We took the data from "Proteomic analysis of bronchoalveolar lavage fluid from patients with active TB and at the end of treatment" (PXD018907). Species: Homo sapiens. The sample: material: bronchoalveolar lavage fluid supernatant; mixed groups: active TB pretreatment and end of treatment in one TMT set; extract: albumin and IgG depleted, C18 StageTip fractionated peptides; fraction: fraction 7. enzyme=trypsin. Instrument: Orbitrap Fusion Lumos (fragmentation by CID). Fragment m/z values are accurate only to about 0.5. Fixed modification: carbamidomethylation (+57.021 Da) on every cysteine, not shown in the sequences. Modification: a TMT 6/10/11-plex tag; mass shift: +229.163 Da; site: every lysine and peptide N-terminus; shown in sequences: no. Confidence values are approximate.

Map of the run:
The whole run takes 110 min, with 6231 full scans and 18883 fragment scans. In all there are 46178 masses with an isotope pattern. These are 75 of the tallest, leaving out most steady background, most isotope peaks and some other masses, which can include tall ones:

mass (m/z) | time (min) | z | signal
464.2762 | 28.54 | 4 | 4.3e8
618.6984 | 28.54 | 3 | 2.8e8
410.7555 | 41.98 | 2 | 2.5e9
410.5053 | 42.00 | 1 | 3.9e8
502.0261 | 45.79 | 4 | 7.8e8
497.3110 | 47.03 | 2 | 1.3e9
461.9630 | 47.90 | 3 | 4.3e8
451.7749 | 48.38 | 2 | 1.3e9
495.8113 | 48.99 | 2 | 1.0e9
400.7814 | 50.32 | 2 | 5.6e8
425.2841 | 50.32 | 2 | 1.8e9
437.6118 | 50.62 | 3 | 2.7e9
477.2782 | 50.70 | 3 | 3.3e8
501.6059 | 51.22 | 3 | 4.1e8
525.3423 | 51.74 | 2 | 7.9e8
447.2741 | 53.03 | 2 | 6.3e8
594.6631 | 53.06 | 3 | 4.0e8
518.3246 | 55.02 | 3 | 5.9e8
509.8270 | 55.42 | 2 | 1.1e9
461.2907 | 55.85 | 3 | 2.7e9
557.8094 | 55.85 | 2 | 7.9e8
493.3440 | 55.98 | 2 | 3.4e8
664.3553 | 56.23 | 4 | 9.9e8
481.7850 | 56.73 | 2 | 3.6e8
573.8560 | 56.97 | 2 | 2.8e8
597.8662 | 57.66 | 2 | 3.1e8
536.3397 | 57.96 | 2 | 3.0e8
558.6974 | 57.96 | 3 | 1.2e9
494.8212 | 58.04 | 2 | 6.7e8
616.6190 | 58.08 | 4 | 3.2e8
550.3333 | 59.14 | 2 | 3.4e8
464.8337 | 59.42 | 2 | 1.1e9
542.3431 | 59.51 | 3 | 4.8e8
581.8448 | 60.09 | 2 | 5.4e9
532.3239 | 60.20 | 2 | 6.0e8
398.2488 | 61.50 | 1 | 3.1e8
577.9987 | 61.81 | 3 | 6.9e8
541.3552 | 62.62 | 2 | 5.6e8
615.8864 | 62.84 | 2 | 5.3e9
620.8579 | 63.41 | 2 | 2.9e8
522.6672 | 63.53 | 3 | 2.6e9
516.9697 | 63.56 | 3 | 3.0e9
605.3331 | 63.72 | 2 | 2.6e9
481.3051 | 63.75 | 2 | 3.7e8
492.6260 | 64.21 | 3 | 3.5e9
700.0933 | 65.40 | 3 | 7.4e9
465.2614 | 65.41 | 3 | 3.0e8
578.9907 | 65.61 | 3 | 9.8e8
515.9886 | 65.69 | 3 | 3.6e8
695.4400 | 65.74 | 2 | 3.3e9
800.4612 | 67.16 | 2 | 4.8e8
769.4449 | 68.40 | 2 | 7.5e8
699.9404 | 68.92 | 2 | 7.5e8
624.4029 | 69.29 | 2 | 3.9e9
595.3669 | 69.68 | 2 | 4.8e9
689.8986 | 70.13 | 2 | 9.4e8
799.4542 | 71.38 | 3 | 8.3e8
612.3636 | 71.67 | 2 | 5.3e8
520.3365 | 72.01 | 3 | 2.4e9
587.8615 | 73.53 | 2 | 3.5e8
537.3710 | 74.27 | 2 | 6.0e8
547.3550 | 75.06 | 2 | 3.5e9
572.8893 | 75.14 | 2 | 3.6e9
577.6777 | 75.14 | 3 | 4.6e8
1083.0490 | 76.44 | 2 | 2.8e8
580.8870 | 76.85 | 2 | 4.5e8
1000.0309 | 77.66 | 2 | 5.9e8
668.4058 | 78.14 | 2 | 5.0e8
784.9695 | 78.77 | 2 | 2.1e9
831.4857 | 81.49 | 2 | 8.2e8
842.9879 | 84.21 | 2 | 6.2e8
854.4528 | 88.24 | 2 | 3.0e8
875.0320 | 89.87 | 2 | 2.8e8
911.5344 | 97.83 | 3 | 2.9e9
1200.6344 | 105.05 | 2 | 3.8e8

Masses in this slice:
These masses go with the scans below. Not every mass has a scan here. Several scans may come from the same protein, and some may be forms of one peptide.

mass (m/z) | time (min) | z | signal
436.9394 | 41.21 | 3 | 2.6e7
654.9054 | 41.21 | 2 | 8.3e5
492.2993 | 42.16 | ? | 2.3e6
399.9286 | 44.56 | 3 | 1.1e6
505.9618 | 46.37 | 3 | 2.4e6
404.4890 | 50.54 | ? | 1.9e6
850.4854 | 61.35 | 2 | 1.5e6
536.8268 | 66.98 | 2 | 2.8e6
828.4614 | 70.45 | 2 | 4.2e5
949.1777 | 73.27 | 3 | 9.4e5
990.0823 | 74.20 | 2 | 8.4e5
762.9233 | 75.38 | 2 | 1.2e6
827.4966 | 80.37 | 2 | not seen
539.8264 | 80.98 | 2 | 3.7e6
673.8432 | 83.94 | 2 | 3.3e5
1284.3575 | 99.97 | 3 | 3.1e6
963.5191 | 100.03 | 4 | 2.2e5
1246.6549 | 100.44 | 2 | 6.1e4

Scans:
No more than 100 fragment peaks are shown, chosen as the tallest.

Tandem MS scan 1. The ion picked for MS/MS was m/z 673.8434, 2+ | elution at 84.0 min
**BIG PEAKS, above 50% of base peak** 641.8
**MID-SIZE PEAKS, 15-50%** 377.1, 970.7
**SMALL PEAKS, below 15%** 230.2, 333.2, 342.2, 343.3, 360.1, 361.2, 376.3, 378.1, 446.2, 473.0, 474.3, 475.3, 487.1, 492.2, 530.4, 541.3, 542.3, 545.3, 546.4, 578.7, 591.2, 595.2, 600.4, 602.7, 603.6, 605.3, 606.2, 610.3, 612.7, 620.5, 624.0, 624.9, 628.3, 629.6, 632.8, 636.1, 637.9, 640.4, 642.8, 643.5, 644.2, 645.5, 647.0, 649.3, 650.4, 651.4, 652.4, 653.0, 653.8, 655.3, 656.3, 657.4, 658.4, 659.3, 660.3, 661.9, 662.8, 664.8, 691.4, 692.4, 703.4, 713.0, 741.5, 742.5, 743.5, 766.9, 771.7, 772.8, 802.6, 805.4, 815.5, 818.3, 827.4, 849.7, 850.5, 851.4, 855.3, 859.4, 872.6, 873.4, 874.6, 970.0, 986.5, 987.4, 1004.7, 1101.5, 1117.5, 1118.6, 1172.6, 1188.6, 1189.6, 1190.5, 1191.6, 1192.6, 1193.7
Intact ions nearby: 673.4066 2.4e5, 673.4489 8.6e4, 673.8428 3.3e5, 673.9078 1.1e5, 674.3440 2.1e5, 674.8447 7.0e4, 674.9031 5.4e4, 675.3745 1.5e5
Fragment annotation: {"y3 +MAR": 377.1, "y4 +D": 492.2, "y5 +Y": 655.3, "y7 +AF": 873.4, "y8 +I": 986.5, "b1 +M": 361.2, "b3 +IA": 545.3, "b4 +F": 692.4, "b6 +YD": 970.7, "b7 +M": 1101.5, "b8 +A": 1172.6, "a1": 333.2, "precursor-H2O^2+": 664.8, "y3 iso1": 378.1, "b3 iso1": 546.4, "y7 iso1": 874.6, "y8 iso1": 987.4}
Assignment: MIAFYDMAR
Estimated confidence: 99%
From: V-type proton ATPase catalytic subunit A (ATP6V1A, P38606)

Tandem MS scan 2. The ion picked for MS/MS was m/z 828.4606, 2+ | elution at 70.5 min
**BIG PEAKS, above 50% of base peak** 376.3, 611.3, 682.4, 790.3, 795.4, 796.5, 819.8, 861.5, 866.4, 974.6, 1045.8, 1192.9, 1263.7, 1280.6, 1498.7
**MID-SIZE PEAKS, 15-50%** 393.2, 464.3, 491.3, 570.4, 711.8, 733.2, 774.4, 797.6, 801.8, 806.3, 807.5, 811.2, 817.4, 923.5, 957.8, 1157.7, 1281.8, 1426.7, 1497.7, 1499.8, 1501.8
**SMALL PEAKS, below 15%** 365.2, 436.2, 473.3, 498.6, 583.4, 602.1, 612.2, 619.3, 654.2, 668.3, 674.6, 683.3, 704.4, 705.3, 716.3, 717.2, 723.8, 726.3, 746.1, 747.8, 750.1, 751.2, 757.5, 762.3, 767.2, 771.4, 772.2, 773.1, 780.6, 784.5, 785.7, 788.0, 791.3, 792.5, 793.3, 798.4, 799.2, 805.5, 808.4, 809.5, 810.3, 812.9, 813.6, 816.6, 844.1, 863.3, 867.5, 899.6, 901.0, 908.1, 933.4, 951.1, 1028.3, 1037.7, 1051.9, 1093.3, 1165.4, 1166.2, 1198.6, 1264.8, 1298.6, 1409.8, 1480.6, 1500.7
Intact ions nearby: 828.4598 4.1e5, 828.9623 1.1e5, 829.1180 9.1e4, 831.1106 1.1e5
Fragment annotation: {"y1 +K": 376.3, "y2 +D": 491.3, "y3 +Q": 619.3, "y5 +GN": 790.3, "y6 +A": 861.5, "y7 +L": 974.6, "y8 +A": 1045.8, "y10 +AF": 1263.7, "b1 +Y": 393.2, "b2 +A": 464.3, "b3 +F": 611.3, "b4 +A": 682.4, "b5 +L": 795.4, "b6 +A": 866.4, "b7 +G": 923.5, "b8 +N": 1037.7, "b10 +QD": 1280.6, "y2-H2O": 473.3, "a1": 365.2, "a2": 436.2, "a3": 583.4, "precursor-H2O^2+": 819.8, "b3 iso1": 612.2, "b4 iso1": 683.3, "y5 iso1": 791.3, "b6 iso1": 867.5, "y10 iso1": 1264.8, "b10 iso1": 1281.8}
Assignment: YAFALAGNQDK
Estimated confidence: 99%
From: Alpha-2-macroglobulin (A2M, P01023)

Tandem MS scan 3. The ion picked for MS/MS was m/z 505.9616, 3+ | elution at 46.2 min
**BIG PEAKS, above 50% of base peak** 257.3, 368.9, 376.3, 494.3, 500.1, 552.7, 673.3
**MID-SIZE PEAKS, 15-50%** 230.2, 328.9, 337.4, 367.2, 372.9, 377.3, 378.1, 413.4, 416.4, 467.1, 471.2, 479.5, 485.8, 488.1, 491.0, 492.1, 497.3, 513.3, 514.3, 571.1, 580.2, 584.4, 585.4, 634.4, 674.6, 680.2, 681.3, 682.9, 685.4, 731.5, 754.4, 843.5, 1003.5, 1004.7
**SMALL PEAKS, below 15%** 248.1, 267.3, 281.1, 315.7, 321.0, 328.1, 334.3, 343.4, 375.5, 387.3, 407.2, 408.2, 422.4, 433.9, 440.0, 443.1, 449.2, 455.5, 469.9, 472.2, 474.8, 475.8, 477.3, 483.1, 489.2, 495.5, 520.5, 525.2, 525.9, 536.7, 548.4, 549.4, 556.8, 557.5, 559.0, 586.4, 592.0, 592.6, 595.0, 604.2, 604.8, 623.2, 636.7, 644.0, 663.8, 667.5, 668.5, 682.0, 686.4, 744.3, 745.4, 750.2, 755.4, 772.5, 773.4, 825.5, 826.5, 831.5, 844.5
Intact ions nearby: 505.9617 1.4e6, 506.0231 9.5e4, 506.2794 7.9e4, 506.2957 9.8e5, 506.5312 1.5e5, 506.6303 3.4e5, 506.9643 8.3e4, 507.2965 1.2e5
Fragment annotation: {"y1 +K": 376.3, "y2 +H": 513.3, "y2^2+": 257.3, "y3 +C": 673.3, "y3^2+": 337.4, "y4 +A": 744.3, "y5 +S": 831.5, "y5^2+": 416.4, "b3 +VAA": 471.2, "b4 +I": 584.4, "b5 +T": 685.4, "b6 +S": 772.5, "b7 +A": 843.5, "b7^2+": 422.4, "b8 +C": 1003.5, "b9^2+ +H": 571.1, "y5-H2O^2+": 407.2, "b5-H2O^2+": 334.3, "b7-H2O": 825.5, "b7-H2O^2+": 413.4, "y4^2+ or y8^3+": 372.9, "precursor-H2O^3+": 500.1, "y1 iso1": 377.3, "b3 iso1": 472.2, "y2 iso1": 514.3, "b6 iso1": 773.4, "b7-H2O iso1": 826.5, "b7 iso1": 844.5}
Assignment: VAAITSACHK
Estimated confidence: 99%
From: Protein S100-P (S100P, P25815)

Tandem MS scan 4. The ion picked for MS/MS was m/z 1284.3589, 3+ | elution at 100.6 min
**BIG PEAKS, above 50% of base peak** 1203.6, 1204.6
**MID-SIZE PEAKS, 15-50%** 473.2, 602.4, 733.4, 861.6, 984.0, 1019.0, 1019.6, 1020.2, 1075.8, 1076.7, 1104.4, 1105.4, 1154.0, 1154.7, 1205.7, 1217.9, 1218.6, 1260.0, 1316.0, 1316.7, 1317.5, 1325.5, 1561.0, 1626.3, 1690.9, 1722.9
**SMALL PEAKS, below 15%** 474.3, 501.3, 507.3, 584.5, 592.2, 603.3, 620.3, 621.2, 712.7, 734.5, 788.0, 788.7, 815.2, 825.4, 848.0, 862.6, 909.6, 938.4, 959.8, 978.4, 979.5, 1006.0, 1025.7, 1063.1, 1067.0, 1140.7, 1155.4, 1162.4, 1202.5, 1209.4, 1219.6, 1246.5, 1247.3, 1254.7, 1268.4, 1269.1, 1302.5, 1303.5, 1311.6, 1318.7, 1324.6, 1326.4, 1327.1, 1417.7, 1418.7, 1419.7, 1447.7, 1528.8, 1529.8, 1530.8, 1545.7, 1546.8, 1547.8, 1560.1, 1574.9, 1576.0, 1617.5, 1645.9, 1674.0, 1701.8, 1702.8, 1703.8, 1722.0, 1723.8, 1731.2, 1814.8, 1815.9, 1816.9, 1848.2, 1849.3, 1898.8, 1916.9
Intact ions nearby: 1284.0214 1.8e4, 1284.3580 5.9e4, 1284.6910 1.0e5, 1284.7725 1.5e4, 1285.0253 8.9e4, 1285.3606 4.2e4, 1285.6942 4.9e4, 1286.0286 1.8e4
Fragment annotation: {"y2 +PK": 473.2, "y3 +E": 602.4, "y6 +TCD": 978.4, "y9 +LPQ": 1316.7, "y10 +T": 1417.7, "y11 +Q": 1545.7, "y13 +GV": 1701.8, "y23^2+": 1560.1, "b2 +YN": 507.3, "b3 +I": 620.3, "b4 +L": 733.4, "b9": 1574.9, "b9^2+": 788.0, "b10 +F": 1722.0, "b10^2+": 861.6, "b12^2+ +PF": 984.0, "b13^2+ +A": 1019.0, "b14^2+ +L": 1075.8, "b15^2+ +G": 1104.4, "b17^2+ +VQ": 1217.9, "y11-NH3": 1528.8, "b19-H2O^2+": 1316.0, "a9": 1546.8, "b16^2+ or y26^3+": 1154.0, "y8 or y19^2+": 1203.6, "b18^2+ or y20^2+": 1268.4, "y2 iso1": 474.3, "b3 iso1": 621.2, "b4 iso1": 734.5, "y9 iso1": 1317.5, "y11-NH3 iso1": 1529.8, "b9 iso1": 1576.0, "b10 iso1": 1722.9}
Assignment: YNILPEKEEFPFALGVQTLPQTCDEPK
Estimated confidence: 99%
From: Alpha-2-macroglobulin (A2M, P01023)

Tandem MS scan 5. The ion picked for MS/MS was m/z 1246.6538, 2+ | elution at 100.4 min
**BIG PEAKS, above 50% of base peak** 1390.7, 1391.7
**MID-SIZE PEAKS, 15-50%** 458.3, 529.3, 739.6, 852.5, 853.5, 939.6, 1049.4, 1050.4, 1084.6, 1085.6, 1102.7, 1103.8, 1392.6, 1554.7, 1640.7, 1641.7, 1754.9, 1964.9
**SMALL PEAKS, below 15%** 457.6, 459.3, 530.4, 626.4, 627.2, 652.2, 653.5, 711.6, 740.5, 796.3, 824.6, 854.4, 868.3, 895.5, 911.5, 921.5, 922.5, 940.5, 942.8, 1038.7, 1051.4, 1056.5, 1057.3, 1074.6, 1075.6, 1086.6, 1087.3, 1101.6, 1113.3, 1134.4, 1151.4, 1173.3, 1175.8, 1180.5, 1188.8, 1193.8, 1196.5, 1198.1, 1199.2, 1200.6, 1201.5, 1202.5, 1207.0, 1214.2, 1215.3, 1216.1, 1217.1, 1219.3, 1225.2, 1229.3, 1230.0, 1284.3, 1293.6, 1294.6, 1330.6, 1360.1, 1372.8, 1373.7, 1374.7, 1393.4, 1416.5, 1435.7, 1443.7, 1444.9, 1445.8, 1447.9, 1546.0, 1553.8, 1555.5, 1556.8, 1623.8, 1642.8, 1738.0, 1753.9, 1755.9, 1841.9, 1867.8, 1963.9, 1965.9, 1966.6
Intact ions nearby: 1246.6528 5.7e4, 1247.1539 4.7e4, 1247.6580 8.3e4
Fragment annotation: {"y5": 652.2, "y7 +NE": 895.5, "y9 +PG": 1049.4, "y10 +F": 1196.5, "y11 +P": 1293.6, "y12 +P": 1390.7, "y13 +Y": 1553.8, "y14 +S": 1640.7, "y15 +I": 1753.9, "y19^2+": 1075.6, "b2 +LD": 458.3, "b3 +A": 529.3, "b4 +P": 626.4, "b5 +I": 739.6, "b6 +I": 852.5, "b7 +S": 939.6, "b8 +Y": 1102.7, "b11 +PPF": 1443.7, "y12-H2O": 1372.8, "y12-NH3": 1373.7, "b7-H2O": 921.5, "b8-H2O": 1084.6, "a6": 824.6, "a8": 1074.6, "b2 iso1": 459.3, "b3 iso1": 530.4, "b4 iso1": 627.2, "b5 iso1": 740.5, "b7-H2O iso1": 922.5, "b7 iso1": 940.5, "y9 iso1": 1050.4, "b8-H2O iso1": 1085.6, "y12 iso1": 1391.7}
Assignment: LDAPIISYPPFPGNESNYLR
Estimated confidence: 99%
From: Radial spoke head protein 4 homolog A (RSPH4A, Q5TD94)

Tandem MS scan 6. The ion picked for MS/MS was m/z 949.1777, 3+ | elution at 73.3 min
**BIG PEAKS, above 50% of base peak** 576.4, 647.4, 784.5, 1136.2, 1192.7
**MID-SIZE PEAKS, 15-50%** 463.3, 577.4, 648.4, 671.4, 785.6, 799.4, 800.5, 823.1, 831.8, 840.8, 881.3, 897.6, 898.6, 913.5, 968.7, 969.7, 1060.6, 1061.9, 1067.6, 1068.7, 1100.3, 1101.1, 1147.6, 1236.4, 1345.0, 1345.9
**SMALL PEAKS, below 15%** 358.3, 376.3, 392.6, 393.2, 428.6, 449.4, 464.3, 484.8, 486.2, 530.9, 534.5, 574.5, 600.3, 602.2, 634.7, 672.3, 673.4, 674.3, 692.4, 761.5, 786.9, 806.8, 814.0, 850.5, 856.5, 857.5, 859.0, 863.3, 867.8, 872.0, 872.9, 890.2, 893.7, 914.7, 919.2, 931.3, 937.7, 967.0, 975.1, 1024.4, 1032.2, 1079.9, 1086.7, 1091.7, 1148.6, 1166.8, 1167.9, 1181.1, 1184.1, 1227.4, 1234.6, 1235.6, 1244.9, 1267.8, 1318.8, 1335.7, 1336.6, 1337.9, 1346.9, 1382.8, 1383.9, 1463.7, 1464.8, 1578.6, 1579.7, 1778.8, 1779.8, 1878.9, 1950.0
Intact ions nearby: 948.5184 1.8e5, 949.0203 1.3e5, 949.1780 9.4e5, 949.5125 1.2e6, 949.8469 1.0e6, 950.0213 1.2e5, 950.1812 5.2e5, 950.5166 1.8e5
Fragment annotation: {"y1 +K": 376.3, "y2 +S": 463.3, "y3 +L": 576.4, "y4 +A": 647.4, "y5 +H": 784.5, "y5^2+": 393.2, "y6 +L": 897.6, "y6^2+": 449.4, "y7 +A": 968.7, "y7^2+": 484.8, "y8 +V": 1067.6, "y8^2+": 534.5, "y9 +V": 1166.8, "y10 +T": 1267.8, "y10^2+": 634.7, "y11 +D": 1382.8, "y13^2+ +TQ": 806.8, "y15^2+ +SS": 893.7, "y16^2+ +F": 967.0, "y18^2+ +GG": 1024.4, "y21^2+ +NAQ": 1181.1, "y22^2+ +Q": 1244.9, "b2 +QQ": 486.2, "b3 +N": 600.3, "b4 +A": 671.4, "b5 +Q": 799.4, "b6 +G": 856.5, "b7 +G": 913.5, "b8 +F": 1060.6, "b9 +S": 1147.6, "b10 +S": 1234.6, "b11 +T": 1335.7, "b12 +Q": 1463.7, "b13 +D": 1578.6, "b14^2+ +T": 840.8, "b15 +V": 1778.8, "b15^2+": 890.2, "b17^2+ +VA": 975.1, "b19^2+ +LH": 1100.3, "b22^2+ +ALS": 1235.6, "y2 iso1": 464.3, "y3 iso1": 577.4, "y4 iso1": 648.4, "b4 iso1": 672.3, "y5 iso1": 785.6, "b5 iso1": 800.5, "b6 iso1": 857.5, "y6 iso1": 898.6, "b7 iso1": 914.7, "y7 iso1": 969.7, "y8 iso1": 1068.7, "b9 iso1": 1148.6, "y11 iso1": 1383.9}
Assignment: QQNAQGGFSSTQDTVVALHALSK
Estimated confidence: 99%
From: Alpha-2-macroglobulin (A2M, P01023)

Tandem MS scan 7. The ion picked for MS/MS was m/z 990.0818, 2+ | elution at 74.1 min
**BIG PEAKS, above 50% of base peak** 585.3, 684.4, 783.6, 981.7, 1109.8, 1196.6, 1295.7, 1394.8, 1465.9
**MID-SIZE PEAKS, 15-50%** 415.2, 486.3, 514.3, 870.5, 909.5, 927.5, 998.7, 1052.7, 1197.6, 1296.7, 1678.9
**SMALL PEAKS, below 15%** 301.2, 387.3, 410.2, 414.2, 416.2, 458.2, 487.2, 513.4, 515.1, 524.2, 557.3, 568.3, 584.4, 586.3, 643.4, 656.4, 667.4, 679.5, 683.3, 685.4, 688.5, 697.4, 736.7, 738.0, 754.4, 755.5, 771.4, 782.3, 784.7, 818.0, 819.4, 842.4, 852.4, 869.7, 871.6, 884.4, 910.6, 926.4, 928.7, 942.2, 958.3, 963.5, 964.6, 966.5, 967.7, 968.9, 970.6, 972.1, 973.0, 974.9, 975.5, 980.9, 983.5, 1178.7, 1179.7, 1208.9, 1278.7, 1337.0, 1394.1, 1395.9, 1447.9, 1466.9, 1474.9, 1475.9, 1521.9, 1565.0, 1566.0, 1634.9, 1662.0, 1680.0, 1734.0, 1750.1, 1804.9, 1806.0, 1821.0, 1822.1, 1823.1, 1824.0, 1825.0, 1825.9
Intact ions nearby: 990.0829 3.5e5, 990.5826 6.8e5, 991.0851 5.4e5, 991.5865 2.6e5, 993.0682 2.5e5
Fragment annotation: {"y4": 458.2, "y6 +GQ": 643.4, "y7 +Q": 771.4, "y8 +L": 884.4, "y10 +AP": 1052.7, "y11 +G": 1109.8, "y12 +S": 1196.6, "y13 +V": 1295.7, "y14 +V": 1394.8, "y15 +A": 1465.9, "y16 +V": 1565.0, "y17 +N": 1678.9, "b1 +A": 301.2, "b2 +N": 415.2, "b3 +V": 514.3, "b4 +A": 585.3, "b5 +V": 684.4, "b6 +V": 783.6, "b7 +S": 870.5, "b8 +G": 927.5, "b9 +A": 998.7, "b11 +PL": 1208.9, "b12 +Q": 1337.0, "b14 +GQ": 1521.9, "b15 +L": 1634.9, "b16 +V": 1734.0, "b17 +A": 1804.9, "y9-NH3": 964.6, "y12-H2O": 1178.7, "y13-NH3": 1278.7, "y15-H2O": 1447.9, "y17-NH3": 1662.0, "b5-NH3": 667.4, "b7-H2O": 852.4, "b8-H2O": 909.5, "a2": 387.3, "a3": 486.3, "a4": 557.3, "a5": 656.4, "a6": 755.5, "a9": 970.6, "b2 iso1": 416.2, "b3 iso1": 515.1, "b5 iso1": 685.4, "b6 iso1": 784.7, "b7 iso1": 871.6, "y12 iso1": 1197.6, "y13 iso1": 1296.7, "y14 iso1": 1395.9, "y15 iso1": 1466.9, "y16 iso1": 1566.0, "y17 iso1": 1680.0, "b17 iso1": 1806.0}
Assignment: ANVAVVSGAPLQGQLVAR
Estimated confidence: 99%
From: Syntenin-1 (SDCBP, O00560)

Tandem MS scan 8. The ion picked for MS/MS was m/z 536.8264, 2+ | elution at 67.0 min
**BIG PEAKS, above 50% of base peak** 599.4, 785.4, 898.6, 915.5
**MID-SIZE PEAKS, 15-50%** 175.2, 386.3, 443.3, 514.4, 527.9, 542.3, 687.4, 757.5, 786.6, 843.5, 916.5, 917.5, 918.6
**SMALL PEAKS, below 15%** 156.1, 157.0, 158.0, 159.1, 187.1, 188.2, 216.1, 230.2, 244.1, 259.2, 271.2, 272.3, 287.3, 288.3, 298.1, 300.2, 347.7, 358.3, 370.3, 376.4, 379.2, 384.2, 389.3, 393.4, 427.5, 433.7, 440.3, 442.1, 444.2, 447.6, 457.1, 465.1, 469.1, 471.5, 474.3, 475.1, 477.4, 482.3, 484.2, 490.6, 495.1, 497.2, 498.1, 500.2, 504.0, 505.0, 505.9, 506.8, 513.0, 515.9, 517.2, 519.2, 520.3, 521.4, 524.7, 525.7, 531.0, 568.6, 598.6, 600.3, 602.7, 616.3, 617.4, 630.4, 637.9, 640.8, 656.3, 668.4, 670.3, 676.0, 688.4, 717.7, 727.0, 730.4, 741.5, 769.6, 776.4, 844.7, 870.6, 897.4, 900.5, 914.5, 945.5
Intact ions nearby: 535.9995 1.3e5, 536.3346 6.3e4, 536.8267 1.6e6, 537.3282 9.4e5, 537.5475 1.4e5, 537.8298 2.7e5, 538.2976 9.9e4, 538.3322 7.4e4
Fragment annotation: {"y1 +R": 175.2, "y3 +WI": 474.3, "y5 +VG": 630.4, "y6 +G": 687.4, "b1 +G": 287.3, "b2 +V": 386.3, "b3 +G": 443.3, "b4 +V": 542.3, "b5 +G": 599.4, "b6 +W": 785.4, "b7 +I": 898.6, "y2-NH3": 271.2, "a1": 259.2, "a2": 358.3, "a6": 757.5, "a4 or y4-NH3": 514.4, "precursor-H2O^2+": 527.9, "Imm-W": 159.1, "b3 iso1": 444.2, "b5 iso1": 600.3, "y6 iso1": 688.4}
Assignment: GVGVGWIR
Estimated confidence: 99%
From: Immunoglobulin heavy variable 2-5 (IGHV2-5, P01817)

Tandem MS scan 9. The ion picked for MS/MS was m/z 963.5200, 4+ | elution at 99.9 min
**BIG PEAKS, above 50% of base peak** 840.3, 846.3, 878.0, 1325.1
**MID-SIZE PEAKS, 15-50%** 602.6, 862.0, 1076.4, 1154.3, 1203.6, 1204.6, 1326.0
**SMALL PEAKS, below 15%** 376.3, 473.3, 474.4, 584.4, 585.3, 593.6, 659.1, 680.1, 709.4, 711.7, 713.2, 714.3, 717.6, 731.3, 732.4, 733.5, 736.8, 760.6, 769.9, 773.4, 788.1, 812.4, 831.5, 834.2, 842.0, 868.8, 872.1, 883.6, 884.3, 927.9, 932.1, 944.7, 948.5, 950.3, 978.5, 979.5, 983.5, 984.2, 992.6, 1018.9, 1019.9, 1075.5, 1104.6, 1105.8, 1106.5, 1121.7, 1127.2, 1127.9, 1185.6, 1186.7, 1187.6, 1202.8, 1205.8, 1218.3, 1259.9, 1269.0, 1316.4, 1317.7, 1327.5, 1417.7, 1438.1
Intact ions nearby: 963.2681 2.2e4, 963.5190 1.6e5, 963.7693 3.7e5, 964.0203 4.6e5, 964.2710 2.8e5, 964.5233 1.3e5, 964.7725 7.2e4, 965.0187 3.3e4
The same neutral mass as scan 4, at another charge. Shared peaks include scan 4's b9^2+, b13^2+, b14^2+, b15^2+, y2, y3 and y6.
Fragment annotation: {"y2 +PK": 473.3, "y3 +E": 602.6, "y6 +TCD": 978.5, "y8 +PQ": 1203.6, "b9^2+": 788.1, "b13^2+": 1018.9, "b14^2+ +L": 1075.5, "b15^2+ +G": 1104.6, "b19^2+": 1325.1, "y3-H2O": 584.4, "y8-H2O": 1185.6, "y2 iso1": 474.4, "y3-H2O iso1": 585.3, "y6 iso1": 979.5, "y8 iso1": 1204.6}
Assignment: YNILPEKEEFPFALGVQTLPQTCDEPK
Estimated confidence: 99%
From: Alpha-2-macroglobulin (A2M, P01023)

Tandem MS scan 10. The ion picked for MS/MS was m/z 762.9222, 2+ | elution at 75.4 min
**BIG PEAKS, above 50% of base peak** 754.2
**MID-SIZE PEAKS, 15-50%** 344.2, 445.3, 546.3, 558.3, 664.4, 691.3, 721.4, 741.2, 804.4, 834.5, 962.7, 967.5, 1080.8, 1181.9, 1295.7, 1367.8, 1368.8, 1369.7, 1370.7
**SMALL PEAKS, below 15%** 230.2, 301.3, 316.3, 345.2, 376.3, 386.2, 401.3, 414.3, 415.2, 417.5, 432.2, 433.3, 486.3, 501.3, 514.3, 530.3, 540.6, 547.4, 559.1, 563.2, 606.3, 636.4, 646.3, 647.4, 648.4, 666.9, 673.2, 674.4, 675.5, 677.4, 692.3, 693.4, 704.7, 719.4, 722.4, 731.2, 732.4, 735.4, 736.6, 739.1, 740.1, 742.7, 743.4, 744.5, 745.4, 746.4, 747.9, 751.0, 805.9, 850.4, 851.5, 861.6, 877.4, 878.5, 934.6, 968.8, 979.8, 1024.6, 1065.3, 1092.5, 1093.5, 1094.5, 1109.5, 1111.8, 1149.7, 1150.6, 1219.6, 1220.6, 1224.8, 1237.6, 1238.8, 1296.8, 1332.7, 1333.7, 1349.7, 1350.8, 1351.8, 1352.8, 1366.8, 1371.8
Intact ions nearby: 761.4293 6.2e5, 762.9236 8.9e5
Fragment annotation: {"y4": 432.2, "y5 +M": 563.2, "y6 +Q": 691.3, "y7 +L": 804.4, "y8 +Y": 967.5, "y9 +L": 1080.8, "b1 +N": 344.2, "b2 +T": 445.3, "b3 +L": 558.3, "b4 +Y": 721.4, "b5 +L": 834.5, "b6 +Q": 962.7, "b7 +M": 1093.5, "b8 +G": 1150.6, "b9 +S": 1237.6, "b10 +L": 1350.8, "y4-H2O": 414.3, "y5-NH3": 546.3, "y6-NH3": 674.4, "b9-H2O": 1219.6, "b10-H2O": 1332.7, "a1": 316.3, "a3": 530.3, "a4": 693.4, "a6": 934.6, "precursor-H2O^2+": 754.2, "y5-NH3 iso1": 547.4, "b3 iso1": 559.1, "y6 iso1": 692.3, "b4 iso1": 722.4, "b7 iso1": 1094.5, "b9 iso1": 1238.8, "b10 iso1": 1351.8}
Assignment: NTLYLQMGSLR
Estimated confidence: 99%
From: Immunoglobulin heavy variable 3-64 (IGHV3-64, A0A075B6Q5)

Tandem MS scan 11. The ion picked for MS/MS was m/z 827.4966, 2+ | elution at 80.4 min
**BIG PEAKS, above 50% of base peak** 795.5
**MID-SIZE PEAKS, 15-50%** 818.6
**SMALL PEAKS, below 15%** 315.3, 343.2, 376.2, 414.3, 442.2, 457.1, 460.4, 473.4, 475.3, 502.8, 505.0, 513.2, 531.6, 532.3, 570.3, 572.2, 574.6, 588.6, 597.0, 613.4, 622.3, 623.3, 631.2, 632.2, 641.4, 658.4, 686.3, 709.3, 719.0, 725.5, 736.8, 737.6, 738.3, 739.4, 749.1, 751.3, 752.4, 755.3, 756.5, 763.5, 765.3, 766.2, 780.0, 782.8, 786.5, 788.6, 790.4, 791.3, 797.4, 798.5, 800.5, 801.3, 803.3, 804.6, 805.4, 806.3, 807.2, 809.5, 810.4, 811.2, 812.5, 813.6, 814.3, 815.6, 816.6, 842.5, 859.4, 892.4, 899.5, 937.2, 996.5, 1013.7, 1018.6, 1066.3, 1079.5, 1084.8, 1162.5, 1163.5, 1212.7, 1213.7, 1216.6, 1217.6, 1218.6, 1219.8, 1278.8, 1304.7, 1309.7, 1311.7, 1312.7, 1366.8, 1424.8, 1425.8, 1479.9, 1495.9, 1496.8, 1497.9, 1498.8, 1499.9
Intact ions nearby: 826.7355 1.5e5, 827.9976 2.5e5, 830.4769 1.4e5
Fragment annotation: {"y8": 812.5, "y9 +S": 899.5, "y10 +N": 1013.7, "y11 +A": 1084.8, "y12 +Q": 1212.7, "y13 +V": 1311.7, "b1 +L": 343.2, "b2 +V": 442.2, "b3 +Q": 570.3, "b4 +A": 641.4, "b5 +N": 755.3, "b6 +S": 842.5, "b11": 1309.7, "b13 +GL": 1479.9, "y8-NH3": 795.5, "b4-H2O": 623.3, "b5-H2O": 737.6, "b5-NH3": 738.3, "b9-H2O": 1079.5, "a1": 315.3, "precursor-H2O^2+": 818.6, "b5-NH3 iso1": 739.4, "b5 iso1": 756.5, "y8 iso1": 813.6, "y12 iso1": 1213.7, "y13 iso1": 1312.7}
Assignment: LVQANSPASLVGLR
Estimated confidence: 99%
From: Syntenin-1 (SDCBP, O00560)

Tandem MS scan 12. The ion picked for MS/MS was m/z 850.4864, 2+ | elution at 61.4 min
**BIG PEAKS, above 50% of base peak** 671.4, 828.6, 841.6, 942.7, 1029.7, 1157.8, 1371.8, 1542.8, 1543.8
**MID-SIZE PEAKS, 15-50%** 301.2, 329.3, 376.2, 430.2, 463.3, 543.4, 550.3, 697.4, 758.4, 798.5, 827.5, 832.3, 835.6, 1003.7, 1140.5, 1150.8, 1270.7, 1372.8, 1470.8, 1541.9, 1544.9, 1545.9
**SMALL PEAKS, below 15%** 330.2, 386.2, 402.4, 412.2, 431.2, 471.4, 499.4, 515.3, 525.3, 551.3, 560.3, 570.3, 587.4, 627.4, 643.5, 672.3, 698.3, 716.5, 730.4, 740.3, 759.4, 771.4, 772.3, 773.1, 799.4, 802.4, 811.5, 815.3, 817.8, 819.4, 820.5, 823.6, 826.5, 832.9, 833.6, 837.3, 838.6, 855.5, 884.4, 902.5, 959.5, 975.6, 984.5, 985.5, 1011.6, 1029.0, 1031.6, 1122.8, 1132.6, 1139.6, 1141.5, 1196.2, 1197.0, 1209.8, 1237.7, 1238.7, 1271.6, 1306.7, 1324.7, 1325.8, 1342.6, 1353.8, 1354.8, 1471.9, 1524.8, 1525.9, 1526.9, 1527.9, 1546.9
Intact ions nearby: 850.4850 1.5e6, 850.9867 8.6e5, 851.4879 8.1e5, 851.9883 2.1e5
Fragment annotation: {"y1 +K": 376.2, "y2 +S": 463.3, "y3 +S": 550.3, "y4 +F": 697.4, "y5 +T": 798.5, "y6 +G": 855.5, "y7 +S": 942.7, "y8 +S": 1029.7, "y9 +Q": 1157.8, "y10 +I": 1270.7, "y11 +T": 1371.8, "b1 +V": 329.3, "b2 +T": 430.2, "b3 +I": 543.4, "b4 +Q": 671.4, "b5 +S": 758.4, "b7 +SG": 902.5, "b8 +T": 1003.7, "b9 +F": 1150.8, "b10 +S": 1237.7, "b11 +S": 1324.7, "y6-NH3": 838.6, "y8-H2O": 1011.6, "y9-H2O": 1139.6, "y9-NH3": 1140.5, "y11-H2O": 1353.8, "b2-H2O": 412.2, "b3-H2O": 525.3, "b6-H2O": 827.5, "b7-H2O": 884.4, "b8-H2O": 985.5, "b9-H2O": 1132.6, "b11-H2O": 1306.7, "a1": 301.2, "a2": 402.4, "a4": 643.5, "a5": 730.4, "a8": 975.6, "a3 or y8^2+": 515.3, "precursor-H2O^2+": 841.6, "b2 iso1": 431.2, "y3 iso1": 551.3, "b4 iso1": 672.3, "y4 iso1": 698.3, "b5 iso1": 759.4, "y5 iso1": 799.4, "y9-NH3 iso1": 1141.5, "b10 iso1": 1238.7, "y10 iso1": 1271.6, "b11 iso1": 1325.8, "y11 iso1": 1372.8}
Assignment: VTIQSSGTFSSK
Estimated confidence: 99%
From: Alpha-2-macroglobulin (A2M, P01023)

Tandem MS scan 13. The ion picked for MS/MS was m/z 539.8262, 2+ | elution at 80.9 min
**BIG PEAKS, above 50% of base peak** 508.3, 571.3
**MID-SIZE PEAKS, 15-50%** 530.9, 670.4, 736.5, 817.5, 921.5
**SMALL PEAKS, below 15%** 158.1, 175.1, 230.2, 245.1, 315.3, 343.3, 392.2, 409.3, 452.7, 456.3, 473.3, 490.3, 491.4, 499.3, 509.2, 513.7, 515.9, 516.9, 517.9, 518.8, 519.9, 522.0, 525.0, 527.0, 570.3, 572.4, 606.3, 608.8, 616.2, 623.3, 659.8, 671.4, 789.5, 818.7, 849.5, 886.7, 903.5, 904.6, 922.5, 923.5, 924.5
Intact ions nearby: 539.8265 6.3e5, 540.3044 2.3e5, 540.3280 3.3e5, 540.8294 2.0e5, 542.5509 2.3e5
Fragment annotation: {"y1 +R": 175.1, "y3 +FS": 409.3, "y4 +V": 508.3, "y5 +D": 623.3, "y6 +I": 736.5, "b1 +I": 343.3, "b2 +I": 456.3, "b3 +D": 571.3, "b4 +V": 670.4, "b5 +F": 817.5, "b6 +S": 904.6, "y2-NH3": 245.1, "y3-NH3": 392.2, "y4-H2O": 490.3, "a1": 315.3, "precursor-H2O^2+": 530.9, "y4 iso1": 509.2, "b3 iso1": 572.4, "b4 iso1": 671.4, "b5 iso1": 818.7}
Assignment: IIDVFSR
Estimated confidence: 99%
From: Protein S100-P (S100P, P25815)

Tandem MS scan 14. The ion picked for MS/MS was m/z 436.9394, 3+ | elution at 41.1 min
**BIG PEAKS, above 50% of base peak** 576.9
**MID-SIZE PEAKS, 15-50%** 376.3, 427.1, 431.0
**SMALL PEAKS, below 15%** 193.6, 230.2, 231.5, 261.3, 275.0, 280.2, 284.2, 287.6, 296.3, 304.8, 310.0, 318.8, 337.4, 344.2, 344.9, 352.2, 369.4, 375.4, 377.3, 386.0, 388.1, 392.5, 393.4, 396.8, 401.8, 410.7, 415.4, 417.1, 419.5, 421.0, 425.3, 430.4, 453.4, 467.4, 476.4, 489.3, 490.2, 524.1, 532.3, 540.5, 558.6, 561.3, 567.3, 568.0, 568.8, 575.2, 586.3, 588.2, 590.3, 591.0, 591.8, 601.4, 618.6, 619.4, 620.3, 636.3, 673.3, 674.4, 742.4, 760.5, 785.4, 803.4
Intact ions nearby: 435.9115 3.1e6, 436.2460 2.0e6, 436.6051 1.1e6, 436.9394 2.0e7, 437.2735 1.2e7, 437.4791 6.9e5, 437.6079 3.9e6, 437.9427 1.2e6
Fragment annotation: {"y1 +K": 376.3, "y2 +L": 489.3, "y4 +PS": 673.3, "y4^2+": 337.4, "b5^2+": 410.7, "b6^2+ +L": 467.4, "b2-NH3": 532.3, "b3-NH3": 619.4, "precursor-H2O^3+": 431.0, "y1 iso1": 377.3, "y2 iso1": 490.2, "b3-NH3 iso1": 620.3, "y4 iso1": 674.4}
Assignment: RYSPSLK
Estimated confidence: 99%
From: Immunoglobulin heavy variable 2-5 (IGHV2-5, P01817)

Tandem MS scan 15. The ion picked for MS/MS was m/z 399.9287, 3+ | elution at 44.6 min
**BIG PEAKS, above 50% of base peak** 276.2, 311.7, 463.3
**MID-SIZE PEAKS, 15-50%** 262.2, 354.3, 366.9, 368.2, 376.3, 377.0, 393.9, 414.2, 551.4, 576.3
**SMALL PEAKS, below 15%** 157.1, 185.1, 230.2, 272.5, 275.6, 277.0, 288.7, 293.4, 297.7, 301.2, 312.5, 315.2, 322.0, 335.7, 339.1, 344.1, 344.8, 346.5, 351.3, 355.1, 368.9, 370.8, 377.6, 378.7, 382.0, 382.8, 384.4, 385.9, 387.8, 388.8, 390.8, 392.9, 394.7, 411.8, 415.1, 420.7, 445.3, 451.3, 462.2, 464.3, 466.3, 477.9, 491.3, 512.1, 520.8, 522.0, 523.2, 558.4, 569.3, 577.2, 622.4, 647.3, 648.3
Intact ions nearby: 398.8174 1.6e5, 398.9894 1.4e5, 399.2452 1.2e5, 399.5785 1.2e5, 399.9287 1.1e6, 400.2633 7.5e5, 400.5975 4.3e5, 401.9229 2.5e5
Relative to scan 6, the neutral mass is about 1647.75 Da lighter. Shared peaks include scan 6's y1, y2, y3 and y4. Shifted by that mass, divided by the ion's charge: that scan's b19^2+ to 276.2 (b3^2+ here), b22^2+ to 411.8 (b6^2+ here).
Fragment annotation: {"y1 +K": 376.3, "y2 +S": 463.3, "y3 +L": 576.3, "y3^2+": 288.7, "y4 +A": 647.3, "y5^3+ +H": 262.2, "b2 +AL": 414.2, "b3 +H": 551.4, "b3^2+": 276.2, "b4 +A": 622.4, "b4^2+": 311.7, "b5^2+ +L": 368.2, "b6^2+ +S": 411.8, "y4-H2O^2+": 315.2, "precursor-H2O^3+": 393.9, "b2 iso1": 415.1, "y2 iso1": 464.3, "y3 iso1": 577.2, "y4 iso1": 648.3}
Assignment: ALHALSK
Estimated confidence: 99%
From: Alpha-2-macroglobulin (A2M, P01023)

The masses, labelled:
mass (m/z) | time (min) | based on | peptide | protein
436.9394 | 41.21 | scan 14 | RYSPSLK | IGHV2-5
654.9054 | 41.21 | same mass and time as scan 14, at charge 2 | RYSPSLK | IGHV2-5
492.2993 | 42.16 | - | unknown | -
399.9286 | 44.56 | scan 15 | ALHALSK | A2M
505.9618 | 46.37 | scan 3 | VAAITSACHK | S100P
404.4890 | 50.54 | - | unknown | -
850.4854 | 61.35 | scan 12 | VTIQSSGTFSSK | A2M
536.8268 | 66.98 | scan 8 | GVGVGWIR | IGHV2-5
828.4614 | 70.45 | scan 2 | YAFALAGNQDK | A2M
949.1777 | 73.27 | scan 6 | QQNAQGGFSSTQDTVVALHALSK | A2M
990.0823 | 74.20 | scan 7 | ANVAVVSGAPLQGQLVAR | SDCBP
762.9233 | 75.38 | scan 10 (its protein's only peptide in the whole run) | NTLYLQMGSLR | IGHV3-64 (rests on one peptide)
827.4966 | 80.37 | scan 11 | LVQANSPASLVGLR | SDCBP
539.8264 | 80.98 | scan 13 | IIDVFSR | S100P
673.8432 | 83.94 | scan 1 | MIAFYDMAR | ATP6V1A
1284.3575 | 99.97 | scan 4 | YNILPEKEEFPFALGVQTLPQTCDEPK | A2M
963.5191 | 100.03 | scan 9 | YNILPEKEEFPFALGVQTLPQTCDEPK | A2M
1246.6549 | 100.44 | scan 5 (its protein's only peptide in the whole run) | LDAPIISYPPFPGNESNYLR | RSPH4A (rests on one peptide)

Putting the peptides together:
- Scans 2, 4, 6, 9, 12 and 15: 5 peptides of Alpha-2-macroglobulin (A2M, P01023). These scans cover residues 1152-1162, 1241-1263, 1278-1289 and 1330-1356 of its 1474 residues.
- Scans 3 and 13: 2 peptides of Protein S100-P (S100P, P25815). These scans cover residues 11-17 and 78-87 of its 95 residues.
- Scans 7 and 11: 2 peptides of Syntenin-1 (SDCBP, O00560). These scans cover residues 68-85 and 140-153 of its 298 residues.
- Scans 8 and 14: 2 peptides of Immunoglobulin heavy variable 2-5 (IGHV2-5, P01817). These scans cover residues 52-59 and 79-85 of its 119 residues.